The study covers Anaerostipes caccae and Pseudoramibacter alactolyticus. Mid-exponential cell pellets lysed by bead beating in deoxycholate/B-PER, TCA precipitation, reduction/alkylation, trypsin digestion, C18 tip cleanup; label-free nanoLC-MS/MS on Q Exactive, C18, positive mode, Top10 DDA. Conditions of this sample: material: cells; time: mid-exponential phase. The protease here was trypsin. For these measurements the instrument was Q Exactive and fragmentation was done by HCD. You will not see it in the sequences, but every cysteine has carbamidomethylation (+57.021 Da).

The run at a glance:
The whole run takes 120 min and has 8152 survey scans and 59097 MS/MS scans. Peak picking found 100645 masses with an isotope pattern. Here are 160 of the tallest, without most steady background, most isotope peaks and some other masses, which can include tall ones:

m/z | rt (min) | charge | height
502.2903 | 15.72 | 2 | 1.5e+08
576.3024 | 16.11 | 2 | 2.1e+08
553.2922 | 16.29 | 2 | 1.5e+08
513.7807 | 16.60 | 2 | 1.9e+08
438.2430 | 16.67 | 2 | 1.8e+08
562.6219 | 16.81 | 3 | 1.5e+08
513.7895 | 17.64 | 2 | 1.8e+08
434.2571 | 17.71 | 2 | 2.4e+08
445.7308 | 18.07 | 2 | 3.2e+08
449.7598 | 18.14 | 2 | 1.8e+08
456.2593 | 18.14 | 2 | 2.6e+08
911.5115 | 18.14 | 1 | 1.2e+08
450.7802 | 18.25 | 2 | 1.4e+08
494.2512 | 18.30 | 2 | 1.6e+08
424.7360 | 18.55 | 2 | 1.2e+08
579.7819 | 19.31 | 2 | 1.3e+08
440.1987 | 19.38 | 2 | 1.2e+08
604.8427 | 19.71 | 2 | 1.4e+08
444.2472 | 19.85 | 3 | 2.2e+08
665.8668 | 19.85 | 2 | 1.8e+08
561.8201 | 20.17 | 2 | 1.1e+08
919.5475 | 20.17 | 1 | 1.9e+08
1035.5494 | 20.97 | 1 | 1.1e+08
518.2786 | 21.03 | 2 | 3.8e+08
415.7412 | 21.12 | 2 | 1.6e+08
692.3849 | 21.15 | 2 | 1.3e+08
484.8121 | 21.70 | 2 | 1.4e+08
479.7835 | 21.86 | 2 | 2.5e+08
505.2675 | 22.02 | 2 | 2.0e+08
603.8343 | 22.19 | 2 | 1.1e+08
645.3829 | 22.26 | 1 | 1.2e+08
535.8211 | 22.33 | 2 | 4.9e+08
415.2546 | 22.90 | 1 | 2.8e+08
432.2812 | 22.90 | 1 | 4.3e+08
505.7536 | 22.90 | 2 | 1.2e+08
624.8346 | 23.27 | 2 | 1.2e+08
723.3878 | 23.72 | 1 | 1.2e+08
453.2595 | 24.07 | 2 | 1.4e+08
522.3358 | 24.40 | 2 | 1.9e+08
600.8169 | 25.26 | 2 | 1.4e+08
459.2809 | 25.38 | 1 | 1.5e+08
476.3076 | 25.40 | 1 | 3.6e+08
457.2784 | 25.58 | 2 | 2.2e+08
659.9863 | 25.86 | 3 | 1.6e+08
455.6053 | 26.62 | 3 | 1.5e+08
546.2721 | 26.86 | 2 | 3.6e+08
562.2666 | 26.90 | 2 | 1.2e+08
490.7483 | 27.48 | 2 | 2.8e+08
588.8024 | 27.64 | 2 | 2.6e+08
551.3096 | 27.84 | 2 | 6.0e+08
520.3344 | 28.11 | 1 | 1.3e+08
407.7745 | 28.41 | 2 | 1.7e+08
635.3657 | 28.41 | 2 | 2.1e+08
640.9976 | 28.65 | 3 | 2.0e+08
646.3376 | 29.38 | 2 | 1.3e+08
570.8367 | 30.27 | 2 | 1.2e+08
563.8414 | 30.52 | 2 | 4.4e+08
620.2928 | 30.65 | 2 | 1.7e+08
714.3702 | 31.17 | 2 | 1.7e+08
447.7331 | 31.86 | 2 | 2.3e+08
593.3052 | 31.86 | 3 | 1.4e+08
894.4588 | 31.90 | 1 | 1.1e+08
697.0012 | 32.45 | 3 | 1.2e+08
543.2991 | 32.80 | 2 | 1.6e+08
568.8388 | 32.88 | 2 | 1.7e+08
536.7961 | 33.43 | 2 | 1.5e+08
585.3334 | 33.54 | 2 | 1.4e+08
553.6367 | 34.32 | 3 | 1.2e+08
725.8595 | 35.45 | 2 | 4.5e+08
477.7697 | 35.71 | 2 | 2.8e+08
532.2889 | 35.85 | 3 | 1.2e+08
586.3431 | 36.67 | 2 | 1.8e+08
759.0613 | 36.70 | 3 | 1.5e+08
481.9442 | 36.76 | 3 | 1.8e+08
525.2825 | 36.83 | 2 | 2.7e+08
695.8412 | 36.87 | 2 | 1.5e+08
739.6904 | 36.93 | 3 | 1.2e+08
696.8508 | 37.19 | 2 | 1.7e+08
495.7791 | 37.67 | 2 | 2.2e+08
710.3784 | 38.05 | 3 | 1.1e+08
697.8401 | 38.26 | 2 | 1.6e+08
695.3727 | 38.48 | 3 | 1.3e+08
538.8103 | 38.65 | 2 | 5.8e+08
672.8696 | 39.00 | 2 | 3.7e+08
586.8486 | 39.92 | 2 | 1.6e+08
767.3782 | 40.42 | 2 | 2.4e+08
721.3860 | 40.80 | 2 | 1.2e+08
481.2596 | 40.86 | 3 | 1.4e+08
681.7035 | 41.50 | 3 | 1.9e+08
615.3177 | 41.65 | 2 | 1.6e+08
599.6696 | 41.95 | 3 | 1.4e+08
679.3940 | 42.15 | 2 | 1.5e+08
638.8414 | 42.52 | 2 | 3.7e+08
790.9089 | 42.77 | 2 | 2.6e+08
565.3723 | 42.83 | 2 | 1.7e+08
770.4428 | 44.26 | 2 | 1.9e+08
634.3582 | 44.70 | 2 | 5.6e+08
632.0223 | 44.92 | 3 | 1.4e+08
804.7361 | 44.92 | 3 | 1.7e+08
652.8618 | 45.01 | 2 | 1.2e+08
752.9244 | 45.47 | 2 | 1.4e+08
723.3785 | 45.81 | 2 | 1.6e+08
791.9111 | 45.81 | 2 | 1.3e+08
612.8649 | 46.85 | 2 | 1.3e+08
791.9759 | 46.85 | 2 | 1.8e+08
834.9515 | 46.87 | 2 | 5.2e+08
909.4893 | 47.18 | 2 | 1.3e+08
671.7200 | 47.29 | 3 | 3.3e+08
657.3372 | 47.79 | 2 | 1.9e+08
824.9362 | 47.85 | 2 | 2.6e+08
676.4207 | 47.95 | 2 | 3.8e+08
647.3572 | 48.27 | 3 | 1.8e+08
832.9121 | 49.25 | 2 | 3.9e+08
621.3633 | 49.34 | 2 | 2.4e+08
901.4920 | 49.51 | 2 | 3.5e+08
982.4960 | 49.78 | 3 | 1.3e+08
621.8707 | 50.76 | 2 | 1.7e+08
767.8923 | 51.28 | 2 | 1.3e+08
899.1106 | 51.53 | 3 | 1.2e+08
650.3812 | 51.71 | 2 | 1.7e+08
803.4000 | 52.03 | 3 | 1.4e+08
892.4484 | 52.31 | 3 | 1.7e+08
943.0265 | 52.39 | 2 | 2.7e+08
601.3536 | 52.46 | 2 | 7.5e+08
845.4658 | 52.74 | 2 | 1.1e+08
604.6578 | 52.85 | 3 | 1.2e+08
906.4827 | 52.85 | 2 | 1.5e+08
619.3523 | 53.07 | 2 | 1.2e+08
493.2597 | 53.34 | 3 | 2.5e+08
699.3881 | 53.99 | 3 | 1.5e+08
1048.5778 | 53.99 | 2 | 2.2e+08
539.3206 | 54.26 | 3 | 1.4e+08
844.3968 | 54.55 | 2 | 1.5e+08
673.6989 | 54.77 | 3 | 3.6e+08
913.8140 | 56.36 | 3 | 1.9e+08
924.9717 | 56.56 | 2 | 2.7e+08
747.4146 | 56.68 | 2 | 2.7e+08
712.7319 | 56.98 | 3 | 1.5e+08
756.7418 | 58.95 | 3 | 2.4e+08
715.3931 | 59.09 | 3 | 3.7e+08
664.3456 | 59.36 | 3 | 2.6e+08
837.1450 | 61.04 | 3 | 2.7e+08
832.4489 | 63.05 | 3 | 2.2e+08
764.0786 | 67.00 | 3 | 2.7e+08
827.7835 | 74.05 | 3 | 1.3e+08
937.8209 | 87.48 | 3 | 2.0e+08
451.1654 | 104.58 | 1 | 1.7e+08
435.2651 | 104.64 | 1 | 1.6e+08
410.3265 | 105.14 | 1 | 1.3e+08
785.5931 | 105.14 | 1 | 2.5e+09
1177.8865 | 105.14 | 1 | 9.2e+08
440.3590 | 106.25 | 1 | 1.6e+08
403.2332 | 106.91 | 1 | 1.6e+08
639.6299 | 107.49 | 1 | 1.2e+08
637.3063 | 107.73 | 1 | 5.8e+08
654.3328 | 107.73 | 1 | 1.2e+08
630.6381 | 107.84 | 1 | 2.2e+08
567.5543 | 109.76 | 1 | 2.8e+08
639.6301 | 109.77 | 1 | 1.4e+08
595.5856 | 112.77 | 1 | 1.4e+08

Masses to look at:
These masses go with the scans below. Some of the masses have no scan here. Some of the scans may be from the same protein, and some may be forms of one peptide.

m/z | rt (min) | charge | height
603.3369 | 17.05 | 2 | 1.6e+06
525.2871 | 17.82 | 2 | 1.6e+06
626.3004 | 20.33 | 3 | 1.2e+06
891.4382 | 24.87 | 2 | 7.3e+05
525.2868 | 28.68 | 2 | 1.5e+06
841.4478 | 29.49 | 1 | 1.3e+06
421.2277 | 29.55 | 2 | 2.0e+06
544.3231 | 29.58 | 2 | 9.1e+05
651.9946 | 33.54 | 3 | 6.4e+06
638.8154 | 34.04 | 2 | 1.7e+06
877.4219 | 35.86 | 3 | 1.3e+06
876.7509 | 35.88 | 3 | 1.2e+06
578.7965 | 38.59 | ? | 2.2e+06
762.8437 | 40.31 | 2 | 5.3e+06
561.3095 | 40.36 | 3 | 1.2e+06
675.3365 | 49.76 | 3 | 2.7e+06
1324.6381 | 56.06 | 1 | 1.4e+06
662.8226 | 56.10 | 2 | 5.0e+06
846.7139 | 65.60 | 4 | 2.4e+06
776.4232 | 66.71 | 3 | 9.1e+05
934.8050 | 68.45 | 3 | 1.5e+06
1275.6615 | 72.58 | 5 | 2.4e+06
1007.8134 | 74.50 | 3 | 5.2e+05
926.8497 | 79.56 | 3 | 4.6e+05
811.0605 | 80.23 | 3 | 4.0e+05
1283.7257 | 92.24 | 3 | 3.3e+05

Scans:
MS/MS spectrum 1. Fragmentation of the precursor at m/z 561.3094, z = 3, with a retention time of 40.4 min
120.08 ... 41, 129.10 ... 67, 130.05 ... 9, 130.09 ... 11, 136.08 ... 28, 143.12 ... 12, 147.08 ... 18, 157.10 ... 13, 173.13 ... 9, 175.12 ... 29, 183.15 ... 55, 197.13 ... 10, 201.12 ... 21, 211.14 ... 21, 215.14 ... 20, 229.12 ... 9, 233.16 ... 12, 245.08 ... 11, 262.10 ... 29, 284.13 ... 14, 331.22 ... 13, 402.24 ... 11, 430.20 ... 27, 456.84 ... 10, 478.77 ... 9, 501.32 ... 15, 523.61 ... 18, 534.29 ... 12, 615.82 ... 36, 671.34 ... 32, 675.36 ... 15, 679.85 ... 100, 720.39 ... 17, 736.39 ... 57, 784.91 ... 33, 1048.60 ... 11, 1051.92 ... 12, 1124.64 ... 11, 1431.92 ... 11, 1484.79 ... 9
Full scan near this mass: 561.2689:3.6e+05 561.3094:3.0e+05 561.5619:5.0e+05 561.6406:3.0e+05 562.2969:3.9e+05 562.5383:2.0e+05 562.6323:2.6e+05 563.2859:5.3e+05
Proposed peptide: LPIQYALYYPERR (confidence 0.99)
Protein: 1-deoxy-D-xylulose 5-phosphate reductoisomerase (dxr, B0MD57, Anaerostipes caccae)
Peak assignments: imm(Y) (136.08), y1 (175.12), a2 (183.15), b2 (211.14), y2 (331.22), y12+++ (523.61), y8++ (534.29), y9++ (615.82), y10-NH3++ (671.34), y10++ (679.85), y5 (720.39), y11++ (736.39), y12++ (784.91)

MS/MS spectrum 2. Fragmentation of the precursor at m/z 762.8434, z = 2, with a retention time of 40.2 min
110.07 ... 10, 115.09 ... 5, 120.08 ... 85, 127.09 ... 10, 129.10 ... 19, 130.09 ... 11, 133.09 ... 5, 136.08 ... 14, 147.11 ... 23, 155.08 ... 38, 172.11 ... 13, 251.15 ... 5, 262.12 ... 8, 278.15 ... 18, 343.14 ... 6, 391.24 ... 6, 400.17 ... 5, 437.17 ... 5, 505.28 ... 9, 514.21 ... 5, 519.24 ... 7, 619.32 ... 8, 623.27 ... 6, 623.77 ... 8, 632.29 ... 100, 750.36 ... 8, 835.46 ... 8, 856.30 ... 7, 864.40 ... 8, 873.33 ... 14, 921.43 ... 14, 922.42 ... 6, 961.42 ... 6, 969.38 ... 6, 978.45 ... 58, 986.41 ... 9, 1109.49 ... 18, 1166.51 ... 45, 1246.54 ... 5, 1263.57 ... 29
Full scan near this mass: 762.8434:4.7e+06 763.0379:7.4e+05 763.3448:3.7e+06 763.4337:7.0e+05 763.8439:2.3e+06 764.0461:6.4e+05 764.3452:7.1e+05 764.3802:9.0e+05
Proposed peptide: GGFPGMGGNMNNLMK (confidence 0.99)
Protein: Nucleoid-associated protein ANACAC_03073 (ANACAC_03073, B0MHW1, Anaerostipes caccae)
Peak assignments: imm(F) (120.08), PG-CO internal (127.09), y1-H2O (129.10), y1-NH3 (130.09), y1 (147.11), PG internal (155.08), b3 (262.12), y2 (278.15), PGMG internal (343.14), y3 (391.24), PGMGG internal (400.17), y4 (505.28), PGMGGN internal (514.21), y5 (619.32), y12-NH3++ (623.77), y12++ (632.29), y6 (750.36), y7 (864.40), y8 (921.43), y9-NH3 (961.42), y9 (978.45), y10 (1109.49), y11 (1166.51), y12-NH3 (1246.54), y12 (1263.57)

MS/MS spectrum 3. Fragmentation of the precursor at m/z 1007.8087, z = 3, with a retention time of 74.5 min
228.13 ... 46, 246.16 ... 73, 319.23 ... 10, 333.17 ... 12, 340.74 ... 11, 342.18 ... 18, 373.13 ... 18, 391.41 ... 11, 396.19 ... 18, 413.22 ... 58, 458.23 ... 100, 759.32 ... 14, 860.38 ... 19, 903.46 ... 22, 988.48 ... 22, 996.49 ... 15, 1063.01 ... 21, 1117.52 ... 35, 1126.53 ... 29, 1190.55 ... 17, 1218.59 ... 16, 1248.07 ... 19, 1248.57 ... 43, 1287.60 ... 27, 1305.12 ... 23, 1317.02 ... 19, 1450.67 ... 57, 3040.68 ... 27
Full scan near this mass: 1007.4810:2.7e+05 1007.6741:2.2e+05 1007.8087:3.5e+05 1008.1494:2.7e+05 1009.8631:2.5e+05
Proposed peptide: NLNAIDEQ(+0.98)MADELIYAVEKAESDPDAR (confidence 0.85); or NLNAIDEQMADELIYAVEKAESDPDAR selected as M+1 (confidence 0.10)
A deamidated peptide is hard to tell from a heavier isotope of the unmodified one.
Protein: Enoyl-CoA hydratase/isomerase family protein (ANACAC_03474, B0MIL9, Anaerostipes caccae)
Peak assignments for the leading candidate: b2 (228.13), y2 (246.16), b3 (342.18), b4-NH3 (396.19), b4 (413.22), y4 (458.23), y8 (860.38), y16++ (903.46), y9 (988.48), y18++ (996.49), y10 (1117.52), y20++ (1126.53), y22++ (1248.57), y12 (1287.60), y23++ (1305.12), y13 (1450.67)

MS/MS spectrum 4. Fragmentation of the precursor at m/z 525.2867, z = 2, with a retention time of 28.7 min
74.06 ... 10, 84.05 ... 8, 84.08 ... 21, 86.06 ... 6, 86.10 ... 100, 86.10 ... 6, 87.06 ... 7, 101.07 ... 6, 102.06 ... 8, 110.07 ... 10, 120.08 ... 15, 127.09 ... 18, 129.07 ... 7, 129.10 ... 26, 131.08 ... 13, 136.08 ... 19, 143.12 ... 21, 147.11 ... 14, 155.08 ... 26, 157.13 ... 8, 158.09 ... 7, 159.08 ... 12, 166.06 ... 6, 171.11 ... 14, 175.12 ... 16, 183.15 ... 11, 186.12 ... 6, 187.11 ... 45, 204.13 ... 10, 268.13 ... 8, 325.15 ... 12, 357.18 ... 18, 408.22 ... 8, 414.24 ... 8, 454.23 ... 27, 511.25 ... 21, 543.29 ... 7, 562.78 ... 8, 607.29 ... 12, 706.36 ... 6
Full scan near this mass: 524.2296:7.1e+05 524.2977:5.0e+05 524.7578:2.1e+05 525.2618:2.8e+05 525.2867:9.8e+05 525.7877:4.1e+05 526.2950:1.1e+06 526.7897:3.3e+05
Proposed peptide: LASGPQVSYK (confidence 0.60)
Protein: Enoyl-CoA hydratase/isomerase family protein (ANACAC_03474, B0MIL9, Anaerostipes caccae), if the peptide is right
Peak assignments: imm(Q-NH3) (84.05), imm(K-NH3) (84.08), imm(L/I) (86.10), imm(Q) (101.07), y1-H2O (129.10), imm(Y) (136.08), y1 (147.11), a2 (157.13), b5-H2O (408.22)

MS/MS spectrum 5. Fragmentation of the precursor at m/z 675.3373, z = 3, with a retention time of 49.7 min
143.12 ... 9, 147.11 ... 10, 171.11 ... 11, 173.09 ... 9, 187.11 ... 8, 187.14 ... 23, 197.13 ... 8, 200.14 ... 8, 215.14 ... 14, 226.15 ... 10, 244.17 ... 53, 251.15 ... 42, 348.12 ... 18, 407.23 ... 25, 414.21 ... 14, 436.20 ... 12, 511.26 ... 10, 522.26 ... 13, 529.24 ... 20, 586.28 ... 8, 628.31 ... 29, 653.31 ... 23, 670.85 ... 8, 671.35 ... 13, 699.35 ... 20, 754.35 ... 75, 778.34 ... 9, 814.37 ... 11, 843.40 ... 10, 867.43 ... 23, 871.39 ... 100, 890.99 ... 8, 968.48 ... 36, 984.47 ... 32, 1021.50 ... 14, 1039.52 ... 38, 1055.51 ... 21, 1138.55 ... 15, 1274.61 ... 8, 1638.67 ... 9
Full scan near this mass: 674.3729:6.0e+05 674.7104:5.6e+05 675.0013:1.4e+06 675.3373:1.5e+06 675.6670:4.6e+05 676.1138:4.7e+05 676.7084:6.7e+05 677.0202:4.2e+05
Proposed peptide: LHYDVADGIATITMDYPK selected as M+1 (confidence 0.99)
Protein: Enoyl-CoA hydratase/isomerase family protein (ANACAC_03474, B0MIL9, Anaerostipes caccae)
Peak assignments: VA-CO internal (143.12), y1 (147.11), VA internal (171.11), AT internal (173.09), TI-CO internal (187.14), TI-H2O internal (197.13), TI internal (215.14), y2-H2O (226.15), y2 (244.17), b2 (251.15), TMD internal (348.12), y3 (407.23), b3 (414.21), b8++ (436.20), y9-H2O++ (511.26), y4 (522.26), b4 (529.24), b5 (628.31), y5 (653.31), a6 (671.35), b6 (699.35), y6 (754.35), b7 (814.37), a8 (843.40), y7 (867.43), b8 (871.39), y8 (968.48), b9 (984.47), y9-H2O (1021.50), y9 (1039.52), b10 (1055.51), b11-H2O (1138.55)

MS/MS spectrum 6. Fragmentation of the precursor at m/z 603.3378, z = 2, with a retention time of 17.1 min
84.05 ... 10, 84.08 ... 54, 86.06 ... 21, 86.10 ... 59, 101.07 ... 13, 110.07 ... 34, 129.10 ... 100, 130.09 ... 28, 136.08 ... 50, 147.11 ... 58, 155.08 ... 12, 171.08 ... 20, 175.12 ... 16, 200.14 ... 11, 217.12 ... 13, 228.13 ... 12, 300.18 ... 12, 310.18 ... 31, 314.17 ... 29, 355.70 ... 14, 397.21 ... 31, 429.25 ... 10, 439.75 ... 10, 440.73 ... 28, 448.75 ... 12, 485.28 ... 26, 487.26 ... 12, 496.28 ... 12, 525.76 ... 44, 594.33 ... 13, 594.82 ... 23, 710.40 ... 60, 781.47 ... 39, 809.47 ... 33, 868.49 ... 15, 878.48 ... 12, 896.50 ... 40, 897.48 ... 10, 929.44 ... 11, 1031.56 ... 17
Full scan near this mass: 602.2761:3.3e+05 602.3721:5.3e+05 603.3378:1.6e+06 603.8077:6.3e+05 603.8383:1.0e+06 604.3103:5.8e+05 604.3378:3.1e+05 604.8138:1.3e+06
Proposed peptide: RLASGPQVSYK (confidence 0.99)
Protein: Enoyl-CoA hydratase/isomerase family protein (ANACAC_03474, B0MIL9, Anaerostipes caccae)
Peak assignments: imm(Q-NH3) (84.05), imm(K-NH3) (84.08), imm(L/I) (86.10), imm(Q) (101.07), y1-H2O (129.10), y1-NH3 (130.09), imm(Y) (136.08), y1 (147.11), GP internal (155.08), QV-CO internal (200.14), QV internal (228.13), y2 (310.18), b7++ (355.70), y3 (397.21), b9-H2O++ (439.75), b9++ (448.75), b5 (485.28), y4 (496.28), parent-H2O++ (594.33), parent-NH3++ (594.82), b7 (710.40), a8 (781.47), b8 (809.47), b9-H2O (878.48), b9 (896.50), y10-H2O (1031.56)

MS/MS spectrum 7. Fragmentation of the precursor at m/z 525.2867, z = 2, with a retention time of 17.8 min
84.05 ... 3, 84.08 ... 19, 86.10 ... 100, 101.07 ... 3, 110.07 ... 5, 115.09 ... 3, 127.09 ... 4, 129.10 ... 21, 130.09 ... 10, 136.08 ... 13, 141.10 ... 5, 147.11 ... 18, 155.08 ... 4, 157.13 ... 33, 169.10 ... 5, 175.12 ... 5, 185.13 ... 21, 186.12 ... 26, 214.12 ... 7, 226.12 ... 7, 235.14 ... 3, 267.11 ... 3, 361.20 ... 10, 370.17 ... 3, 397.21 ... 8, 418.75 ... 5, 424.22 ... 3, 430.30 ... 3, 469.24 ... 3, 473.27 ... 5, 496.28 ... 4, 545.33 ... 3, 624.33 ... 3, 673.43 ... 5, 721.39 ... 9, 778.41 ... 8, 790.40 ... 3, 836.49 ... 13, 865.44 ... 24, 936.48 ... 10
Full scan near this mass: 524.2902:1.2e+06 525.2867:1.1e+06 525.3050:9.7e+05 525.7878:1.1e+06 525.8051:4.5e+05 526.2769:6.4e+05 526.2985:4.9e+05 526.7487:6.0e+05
Compared with scan 6, this peptide measures about 156.10 Da lighter. Shared peaks include scan 6's y1, y3 and y4.
Proposed peptide: LASGPQVSYK (confidence 0.99)
Protein: Enoyl-CoA hydratase/isomerase family protein (ANACAC_03474, B0MIL9, Anaerostipes caccae)
Peak assignments: imm(Q-NH3) (84.05), imm(K-NH3) (84.08), imm(L/I) (86.10), imm(Q) (101.07), GP-CO internal (127.09), y1-H2O (129.10), y1-NH3 (130.09), imm(Y) (136.08), y1 (147.11), GP internal (155.08), a2 (157.13), b2 (185.13), PQ internal (226.12), y6++ (361.20), SGPQ internal (370.17), y3 (397.21), y8-H2O++ (424.22), y4 (496.28), y5 (624.33), y6 (721.39), y7 (778.41), y8 (865.44), y9 (936.48)

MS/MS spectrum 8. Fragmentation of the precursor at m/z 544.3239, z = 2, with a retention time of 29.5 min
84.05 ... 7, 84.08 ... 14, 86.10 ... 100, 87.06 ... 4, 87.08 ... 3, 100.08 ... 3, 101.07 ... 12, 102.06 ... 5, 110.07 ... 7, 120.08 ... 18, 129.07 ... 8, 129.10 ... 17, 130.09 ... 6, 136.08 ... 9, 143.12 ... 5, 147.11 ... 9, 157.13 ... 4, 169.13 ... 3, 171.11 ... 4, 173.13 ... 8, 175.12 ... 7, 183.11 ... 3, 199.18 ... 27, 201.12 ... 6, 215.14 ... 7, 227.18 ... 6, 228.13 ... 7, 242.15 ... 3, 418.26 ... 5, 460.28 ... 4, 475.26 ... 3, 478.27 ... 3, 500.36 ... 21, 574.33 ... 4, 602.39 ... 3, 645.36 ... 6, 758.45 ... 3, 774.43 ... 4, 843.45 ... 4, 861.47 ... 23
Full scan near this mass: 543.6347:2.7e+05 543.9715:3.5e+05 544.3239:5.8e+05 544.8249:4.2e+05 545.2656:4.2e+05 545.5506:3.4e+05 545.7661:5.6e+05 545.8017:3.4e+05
Proposed peptide: LLSGDAIGTLK (confidence 0.99)
Protein: Hydroxymethylpyrimidine/phosphomethylpyrimidine kinase (thiD, B0MCA9, Anaerostipes caccae)
Peak assignments: imm(K-NH3) (84.08), imm(L/I) (86.10), y1-H2O (129.10), y1-NH3 (130.09), IG-CO internal (143.12), y1 (147.11), IG internal (171.11), LS-CO internal (173.13), LS-H2O internal (183.11), a2 (199.18), LS internal (201.12), TL internal (215.14), b2 (227.18), AIG internal (242.15), y4 (418.26), y6 (602.39), y8 (774.43), y9-H2O (843.45), y9 (861.47)

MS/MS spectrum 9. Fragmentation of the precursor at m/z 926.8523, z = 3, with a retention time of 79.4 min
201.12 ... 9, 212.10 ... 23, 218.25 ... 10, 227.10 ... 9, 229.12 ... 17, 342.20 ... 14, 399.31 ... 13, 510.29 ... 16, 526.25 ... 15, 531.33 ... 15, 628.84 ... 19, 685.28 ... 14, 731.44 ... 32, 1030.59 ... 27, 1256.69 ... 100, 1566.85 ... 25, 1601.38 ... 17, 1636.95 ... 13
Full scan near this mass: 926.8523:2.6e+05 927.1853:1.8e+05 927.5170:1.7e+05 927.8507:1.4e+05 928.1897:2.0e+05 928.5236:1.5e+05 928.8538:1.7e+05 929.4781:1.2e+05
Proposed peptide: EVLFPLADIITPNVPEAEVLSGVSIR (confidence 0.90)
Protein: Hydroxymethylpyrimidine/phosphomethylpyrimidine kinase (thiD, B0MCA9, Anaerostipes caccae)
Peak assignments: a2 (201.12), PN internal (212.10), PE internal (227.10), b2 (229.12), b3 (342.20), PLADI internal (510.29), PEAEV internal (526.25), y5 (531.33), y12++ (628.84), y7 (731.44), y10 (1030.59), y12 (1256.69), y15 (1566.85)

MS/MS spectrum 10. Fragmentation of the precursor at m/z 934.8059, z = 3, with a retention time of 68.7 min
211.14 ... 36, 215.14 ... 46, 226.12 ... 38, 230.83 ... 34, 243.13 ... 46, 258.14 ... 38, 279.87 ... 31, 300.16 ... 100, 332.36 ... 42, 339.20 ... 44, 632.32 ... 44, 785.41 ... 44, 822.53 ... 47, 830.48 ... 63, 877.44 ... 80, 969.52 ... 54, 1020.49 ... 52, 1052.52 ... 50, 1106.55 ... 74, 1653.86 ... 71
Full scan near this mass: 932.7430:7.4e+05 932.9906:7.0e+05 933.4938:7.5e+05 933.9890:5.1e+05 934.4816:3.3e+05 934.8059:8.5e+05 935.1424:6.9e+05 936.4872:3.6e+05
Proposed peptide: unknown

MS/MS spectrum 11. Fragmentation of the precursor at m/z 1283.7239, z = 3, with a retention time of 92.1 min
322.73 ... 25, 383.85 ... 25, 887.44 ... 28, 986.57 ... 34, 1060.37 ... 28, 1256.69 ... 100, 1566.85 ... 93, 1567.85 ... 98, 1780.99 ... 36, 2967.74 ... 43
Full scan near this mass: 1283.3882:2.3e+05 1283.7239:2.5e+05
Proposed peptide: LLSGDAIGTLKEVLFPLADIITPNVPEAEVLSGVSIR selected as M+2 (confidence 0.60)
Protein: Hydroxymethylpyrimidine/phosphomethylpyrimidine kinase (thiD, B0MCA9, Anaerostipes caccae), if the peptide is right
Peak assignments: y12 (1256.69), y15 (1566.85), y15 13C (1567.85), y17 (1780.99)

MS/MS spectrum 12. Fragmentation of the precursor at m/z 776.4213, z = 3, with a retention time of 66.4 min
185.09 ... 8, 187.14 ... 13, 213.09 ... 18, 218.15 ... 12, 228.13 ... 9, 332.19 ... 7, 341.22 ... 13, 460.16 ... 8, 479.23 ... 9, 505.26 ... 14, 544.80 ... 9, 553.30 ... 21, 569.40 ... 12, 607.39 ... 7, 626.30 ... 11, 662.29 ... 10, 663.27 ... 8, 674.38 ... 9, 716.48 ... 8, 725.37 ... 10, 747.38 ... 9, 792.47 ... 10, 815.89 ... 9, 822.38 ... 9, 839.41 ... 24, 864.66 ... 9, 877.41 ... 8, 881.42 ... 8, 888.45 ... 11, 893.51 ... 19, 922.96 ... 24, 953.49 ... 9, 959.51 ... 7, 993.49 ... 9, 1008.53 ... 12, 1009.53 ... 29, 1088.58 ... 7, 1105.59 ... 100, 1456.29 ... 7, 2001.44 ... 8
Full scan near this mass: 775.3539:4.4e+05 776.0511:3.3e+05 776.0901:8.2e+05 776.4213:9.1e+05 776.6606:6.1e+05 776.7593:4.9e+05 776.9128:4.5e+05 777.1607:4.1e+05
Proposed peptide: FIM(+15.99)AFVNIGLVPDTGGAYLLAK selected as M+1 (confidence 0.98)
Protein: Enoyl-CoA hydratase/isomerase family protein (ANACAC_03474, B0MIL9, Anaerostipes caccae)
Peak assignments: PD-CO internal (185.09), PD internal (213.09), y2 (218.15), NI internal (228.13), b4 (479.23), y11++ (553.30), y5 (607.39), b5 (626.30), b6 (725.37), y8 (792.47), b7-NH3 (822.38), b7 (839.41), y9 (893.51), y10 (1008.53), b9 (1009.53), y11-NH3 (1088.58), y11 (1105.59)

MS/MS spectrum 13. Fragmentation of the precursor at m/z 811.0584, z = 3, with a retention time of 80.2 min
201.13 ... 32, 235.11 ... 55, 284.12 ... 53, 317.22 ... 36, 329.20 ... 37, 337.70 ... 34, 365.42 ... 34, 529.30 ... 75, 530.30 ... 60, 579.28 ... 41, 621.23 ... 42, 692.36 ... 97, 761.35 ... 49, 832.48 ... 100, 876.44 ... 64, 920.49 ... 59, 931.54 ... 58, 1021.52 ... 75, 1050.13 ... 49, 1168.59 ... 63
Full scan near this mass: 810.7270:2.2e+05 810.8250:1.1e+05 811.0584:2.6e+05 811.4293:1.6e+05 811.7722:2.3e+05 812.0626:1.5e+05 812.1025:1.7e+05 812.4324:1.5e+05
Proposed peptide: DFLEQQLDCIFTDIYPDAVK selected as M+1 (confidence 0.90)
Protein: Hydroxymethylpyrimidine/phosphomethylpyrimidine kinase (thiD, B0MCA9, Anaerostipes caccae)
Peak assignments: a2 (235.11), PDA internal (284.12), y3 (317.22), y6 (692.36), b6 (761.35), y9 (1021.52), y10 (1168.59)

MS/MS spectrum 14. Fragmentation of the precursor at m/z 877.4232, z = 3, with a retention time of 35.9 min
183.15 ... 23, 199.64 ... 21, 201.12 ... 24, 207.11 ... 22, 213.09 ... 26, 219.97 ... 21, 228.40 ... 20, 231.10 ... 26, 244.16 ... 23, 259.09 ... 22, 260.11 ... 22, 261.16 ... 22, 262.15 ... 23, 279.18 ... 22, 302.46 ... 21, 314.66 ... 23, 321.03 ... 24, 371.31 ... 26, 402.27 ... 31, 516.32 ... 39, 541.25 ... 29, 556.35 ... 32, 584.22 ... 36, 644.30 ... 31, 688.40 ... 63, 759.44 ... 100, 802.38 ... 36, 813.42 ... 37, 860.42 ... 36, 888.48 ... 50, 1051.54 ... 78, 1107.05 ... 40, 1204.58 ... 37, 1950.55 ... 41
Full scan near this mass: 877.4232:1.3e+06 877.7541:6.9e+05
Proposed peptide: QMEETTKQLEETEYEATAGGGVVK selected as M+2 (confidence 0.90)
Protein: Nucleoid-associated protein ANACAC_03073 (ANACAC_03073, B0MHW1, Anaerostipes caccae)
Peak assignments: b2 (260.11), y4 (402.27), y6 (516.32), y8 (688.40), y9 (759.44), y10 (888.48), y11 (1051.54)

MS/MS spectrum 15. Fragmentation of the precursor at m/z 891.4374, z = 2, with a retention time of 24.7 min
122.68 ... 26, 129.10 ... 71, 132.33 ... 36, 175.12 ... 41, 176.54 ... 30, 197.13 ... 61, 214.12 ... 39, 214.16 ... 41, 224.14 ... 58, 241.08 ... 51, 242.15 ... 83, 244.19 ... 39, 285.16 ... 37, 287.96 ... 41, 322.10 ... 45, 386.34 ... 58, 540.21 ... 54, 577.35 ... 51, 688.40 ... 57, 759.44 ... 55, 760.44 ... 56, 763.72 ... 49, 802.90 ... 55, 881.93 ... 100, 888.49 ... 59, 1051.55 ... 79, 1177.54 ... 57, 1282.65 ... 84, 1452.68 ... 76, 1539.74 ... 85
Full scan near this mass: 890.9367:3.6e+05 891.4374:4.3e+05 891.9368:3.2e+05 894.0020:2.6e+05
Proposed peptide: QLEETEYEATAGGGVVK selected as M+1 (confidence 0.90)
Protein: Nucleoid-associated protein ANACAC_03073 (ANACAC_03073, B0MHW1, Anaerostipes caccae)
Peak assignments: y1-H2O (129.10), GGV internal (214.12), a2 (214.16), b2-H2O (224.14), b2 (242.15), y8 (688.40), y9 (759.44), y9 13C (760.44), parent-H2O++ (881.93), y10 (888.49), y11 (1051.55)

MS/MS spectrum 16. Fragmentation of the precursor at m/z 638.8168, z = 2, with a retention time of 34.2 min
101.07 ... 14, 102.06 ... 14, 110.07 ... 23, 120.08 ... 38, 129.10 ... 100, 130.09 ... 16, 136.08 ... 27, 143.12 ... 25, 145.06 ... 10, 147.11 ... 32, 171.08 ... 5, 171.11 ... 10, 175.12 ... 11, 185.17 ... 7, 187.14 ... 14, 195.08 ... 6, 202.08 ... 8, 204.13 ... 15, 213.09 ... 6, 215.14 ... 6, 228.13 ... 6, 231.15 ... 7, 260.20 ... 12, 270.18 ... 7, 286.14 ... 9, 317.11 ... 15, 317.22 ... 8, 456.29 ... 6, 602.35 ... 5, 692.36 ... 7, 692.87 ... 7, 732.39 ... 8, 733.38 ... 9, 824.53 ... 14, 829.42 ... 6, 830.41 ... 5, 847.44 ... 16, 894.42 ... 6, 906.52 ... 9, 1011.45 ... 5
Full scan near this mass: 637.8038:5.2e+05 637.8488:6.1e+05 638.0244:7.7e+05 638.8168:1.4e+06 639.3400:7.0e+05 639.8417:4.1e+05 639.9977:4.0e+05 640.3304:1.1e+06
Proposed peptide: SGGDINMDGLIGK (confidence 0.99)
Protein: Enoyl-CoA hydratase/isomerase family protein (ANACAC_03474, B0MIL9, Anaerostipes caccae)
Peak assignments: y1-H2O (129.10), y1-NH3 (130.09), b2 (145.06), y1 (147.11), b3 (202.08), y2 (204.13), GDI internal (286.14), b4 (317.11), y3 (317.22), y6 (602.35), y7 (733.38), y8-H2O (829.42), y8-NH3 (830.41), y8 (847.44)

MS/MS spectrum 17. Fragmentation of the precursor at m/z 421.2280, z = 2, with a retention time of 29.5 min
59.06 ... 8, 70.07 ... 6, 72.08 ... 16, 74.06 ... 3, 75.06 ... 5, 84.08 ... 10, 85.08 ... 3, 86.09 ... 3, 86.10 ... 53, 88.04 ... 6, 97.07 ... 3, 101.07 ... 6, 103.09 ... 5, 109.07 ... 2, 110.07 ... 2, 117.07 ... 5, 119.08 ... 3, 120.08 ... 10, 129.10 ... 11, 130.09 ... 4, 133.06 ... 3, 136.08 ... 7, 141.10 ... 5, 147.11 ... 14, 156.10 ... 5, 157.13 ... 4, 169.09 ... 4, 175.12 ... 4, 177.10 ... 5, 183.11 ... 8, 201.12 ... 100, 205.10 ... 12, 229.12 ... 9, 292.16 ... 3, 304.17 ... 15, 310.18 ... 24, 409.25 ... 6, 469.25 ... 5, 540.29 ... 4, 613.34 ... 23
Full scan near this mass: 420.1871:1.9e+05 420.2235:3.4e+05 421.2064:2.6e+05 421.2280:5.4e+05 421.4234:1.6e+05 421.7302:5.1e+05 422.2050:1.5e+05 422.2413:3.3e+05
Proposed peptide: DLGFVYK (confidence 0.95)
Protein: Enoyl-CoA hydratase/isomerase family protein (ANACAC_03474, B0MIL9, Anaerostipes caccae)
Peak assignments: imm(V) (72.08), imm(K-NH3) (84.08), imm(L/I) (86.10), a1 (88.04), imm(F) (120.08), y1-H2O (129.10), y1-NH3 (130.09), imm(Y) (136.08), y1 (147.11), GF-CO internal (177.10), a2 (201.12), GF internal (205.10), b2 (229.12), y2-H2O (292.16), GFV internal (304.17), y2 (310.18), y3 (409.25), y5 (613.34)

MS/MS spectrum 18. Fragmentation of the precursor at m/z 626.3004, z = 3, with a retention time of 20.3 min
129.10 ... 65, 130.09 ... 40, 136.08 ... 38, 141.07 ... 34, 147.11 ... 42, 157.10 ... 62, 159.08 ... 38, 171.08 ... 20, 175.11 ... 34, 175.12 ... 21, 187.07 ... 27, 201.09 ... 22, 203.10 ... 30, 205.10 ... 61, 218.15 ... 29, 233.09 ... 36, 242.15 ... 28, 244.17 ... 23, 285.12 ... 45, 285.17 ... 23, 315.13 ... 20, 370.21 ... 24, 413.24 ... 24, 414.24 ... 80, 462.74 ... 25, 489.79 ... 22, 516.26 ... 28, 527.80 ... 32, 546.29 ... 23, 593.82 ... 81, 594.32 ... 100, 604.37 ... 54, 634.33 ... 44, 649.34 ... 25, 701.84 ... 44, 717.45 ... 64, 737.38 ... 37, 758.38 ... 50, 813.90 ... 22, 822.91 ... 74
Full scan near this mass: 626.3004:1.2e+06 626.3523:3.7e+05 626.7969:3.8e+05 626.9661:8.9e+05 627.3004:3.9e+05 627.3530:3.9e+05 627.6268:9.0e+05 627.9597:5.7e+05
Proposed peptide: TMELCATGRPVDAQEAK (confidence 0.90)
Protein: Enoyl-CoA hydratase/isomerase family protein (ANACAC_03474, B0MIL9, Anaerostipes caccae)
Peak assignments: y1-H2O (129.10), y1-NH3 (130.09), y1 (147.11), a2 (205.10), y2 (218.15), b2 (233.09), DAQ internal (315.13), y5 (546.29), y13++ (701.84), y14++ (758.38), y15-H2O++ (813.90), y15++ (822.91)

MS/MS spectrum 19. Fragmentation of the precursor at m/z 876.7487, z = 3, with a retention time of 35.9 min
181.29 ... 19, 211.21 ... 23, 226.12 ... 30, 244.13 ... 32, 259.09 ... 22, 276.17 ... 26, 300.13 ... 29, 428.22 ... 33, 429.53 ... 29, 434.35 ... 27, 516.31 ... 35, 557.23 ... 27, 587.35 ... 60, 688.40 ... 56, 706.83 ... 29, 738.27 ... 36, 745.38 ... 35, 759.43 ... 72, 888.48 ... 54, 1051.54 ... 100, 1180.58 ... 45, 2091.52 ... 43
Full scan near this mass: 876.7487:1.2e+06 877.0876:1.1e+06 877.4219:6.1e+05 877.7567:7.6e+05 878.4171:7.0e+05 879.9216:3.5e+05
Proposed peptide: QMEETTKQLEETEYEATAGGGVVK (confidence 0.90)
Protein: Nucleoid-associated protein ANACAC_03073 (ANACAC_03073, B0MHW1, Anaerostipes caccae)
Peak assignments: ATA-H2O internal (226.12), ATA internal (244.13), EE internal (259.09), y6 (516.31), y7 (587.35), y8 (688.40), y9 (759.43), y10 (888.48), y11 (1051.54), y12 (1180.58)

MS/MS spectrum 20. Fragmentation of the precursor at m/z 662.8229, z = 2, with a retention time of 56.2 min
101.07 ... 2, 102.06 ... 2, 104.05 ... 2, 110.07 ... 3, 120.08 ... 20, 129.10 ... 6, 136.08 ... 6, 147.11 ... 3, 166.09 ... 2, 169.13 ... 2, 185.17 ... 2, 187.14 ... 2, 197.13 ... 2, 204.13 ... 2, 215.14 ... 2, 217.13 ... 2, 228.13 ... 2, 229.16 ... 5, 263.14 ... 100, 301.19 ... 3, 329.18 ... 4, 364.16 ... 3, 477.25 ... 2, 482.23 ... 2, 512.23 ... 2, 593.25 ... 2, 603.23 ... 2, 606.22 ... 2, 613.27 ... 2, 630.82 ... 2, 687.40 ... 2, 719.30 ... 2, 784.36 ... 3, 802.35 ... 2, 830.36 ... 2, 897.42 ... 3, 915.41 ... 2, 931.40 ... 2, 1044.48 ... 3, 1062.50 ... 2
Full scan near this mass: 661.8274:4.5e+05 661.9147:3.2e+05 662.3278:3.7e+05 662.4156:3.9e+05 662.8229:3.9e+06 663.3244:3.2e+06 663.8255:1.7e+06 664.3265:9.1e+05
Proposed peptide: ITGGLGGGMGGGFPF (confidence 0.90)
Protein: Nucleoid-associated protein ANACAC_03073 (ANACAC_03073, B0MHW1, Anaerostipes caccae)
Peak assignments: imm(M) (104.05), imm(F) (120.08), y1 (166.09), a2 (187.14), b2-H2O (197.13), b2 (215.14), GGL internal (228.13), y2 (263.14), a4 (301.19), b4 (329.18), b12-H2O (897.42), b13 (1062.50)

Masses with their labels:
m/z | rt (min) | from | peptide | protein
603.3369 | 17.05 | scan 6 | RLASGPQVSYK | Enoyl-CoA hydratase/isomerase family protein (B0MIL9)
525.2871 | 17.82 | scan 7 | LASGPQVSYK | Enoyl-CoA hydratase/isomerase family protein (B0MIL9)
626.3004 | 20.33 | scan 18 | TMELCATGRPVDAQEAK | Enoyl-CoA hydratase/isomerase family protein (B0MIL9)
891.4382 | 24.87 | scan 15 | QLEETEYEATAGGGVVK selected as M+1 | Nucleoid-associated protein ANACAC_03073 (B0MHW1)
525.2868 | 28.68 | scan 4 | LASGPQVSYK (uncertain) | Enoyl-CoA hydratase/isomerase family protein (B0MIL9), if the peptide is right
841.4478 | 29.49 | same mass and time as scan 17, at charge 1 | DLGFVYK | Enoyl-CoA hydratase/isomerase family protein (B0MIL9)
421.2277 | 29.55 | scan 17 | DLGFVYK | Enoyl-CoA hydratase/isomerase family protein (B0MIL9)
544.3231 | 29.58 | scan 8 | LLSGDAIGTLK | thiD
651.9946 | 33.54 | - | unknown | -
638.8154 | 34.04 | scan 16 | SGGDINMDGLIGK | Enoyl-CoA hydratase/isomerase family protein (B0MIL9)
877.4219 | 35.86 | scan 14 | QMEETTKQLEETEYEATAGGGVVK selected as M+2 | Nucleoid-associated protein ANACAC_03073 (B0MHW1)
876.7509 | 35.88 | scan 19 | QMEETTKQLEETEYEATAGGGVVK | Nucleoid-associated protein ANACAC_03073 (B0MHW1)
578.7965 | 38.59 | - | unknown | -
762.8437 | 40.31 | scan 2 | GGFPGMGGNMNNLMK | Nucleoid-associated protein ANACAC_03073 (B0MHW1)
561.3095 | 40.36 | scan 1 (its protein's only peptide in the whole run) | LPIQYALYYPERR | dxr (rests on one peptide)
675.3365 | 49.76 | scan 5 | LHYDVADGIATITMDYPK selected as M+1 | Enoyl-CoA hydratase/isomerase family protein (B0MIL9)
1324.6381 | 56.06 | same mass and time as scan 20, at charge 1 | ITGGLGGGMGGGFPF | Nucleoid-associated protein ANACAC_03073 (B0MHW1)
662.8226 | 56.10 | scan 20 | ITGGLGGGMGGGFPF | Nucleoid-associated protein ANACAC_03073 (B0MHW1)
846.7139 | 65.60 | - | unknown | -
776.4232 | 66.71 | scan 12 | FIM(+15.99)AFVNIGLVPDTGGAYLLAK selected as M+1 | Enoyl-CoA hydratase/isomerase family protein (B0MIL9)
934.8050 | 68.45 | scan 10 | unknown | -
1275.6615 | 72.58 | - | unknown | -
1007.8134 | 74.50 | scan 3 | NLNAIDEQ(+0.98)MADELIYAVEKAESDPDAR | Enoyl-CoA hydratase/isomerase family protein (B0MIL9)
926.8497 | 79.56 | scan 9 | EVLFPLADIITPNVPEAEVLSGVSIR | thiD
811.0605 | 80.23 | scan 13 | DFLEQQLDCIFTDIYPDAVK selected as M+1 | thiD
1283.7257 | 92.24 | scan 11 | LLSGDAIGTLKEVLFPLADIITPNVPEAEVLSGVSIR selected as M+2 (uncertain) | thiD, if the peptide is right

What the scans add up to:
- Scans 2, 14, 15, 19 and 20: 4 peptides of Nucleoid-associated protein ANACAC_03073 (ANACAC_03073, B0MHW1, Anaerostipes caccae). These scans cover residues 5-19, 27-50 and 103-117 of its 117 residues.
- Scans 3, 5, 6, 7, 12, 16, 17 and 18: 8 peptides of Enoyl-CoA hydratase/isomerase family protein (ANACAC_03474, B0MIL9, Anaerostipes caccae). These scans cover residues 6-50, 76-88, 133-154, 161-184 and 201-211 of its 264 residues. Scan 4 may belong here too.
- Scans 8, 9 and 13: 3 peptides of Hydroxymethylpyrimidine/phosphomethylpyrimidine kinase (thiD, B0MCA9, Anaerostipes caccae). These scans cover residues 56-75 and 114-150 of its 260 residues. Scan 11 may belong here too.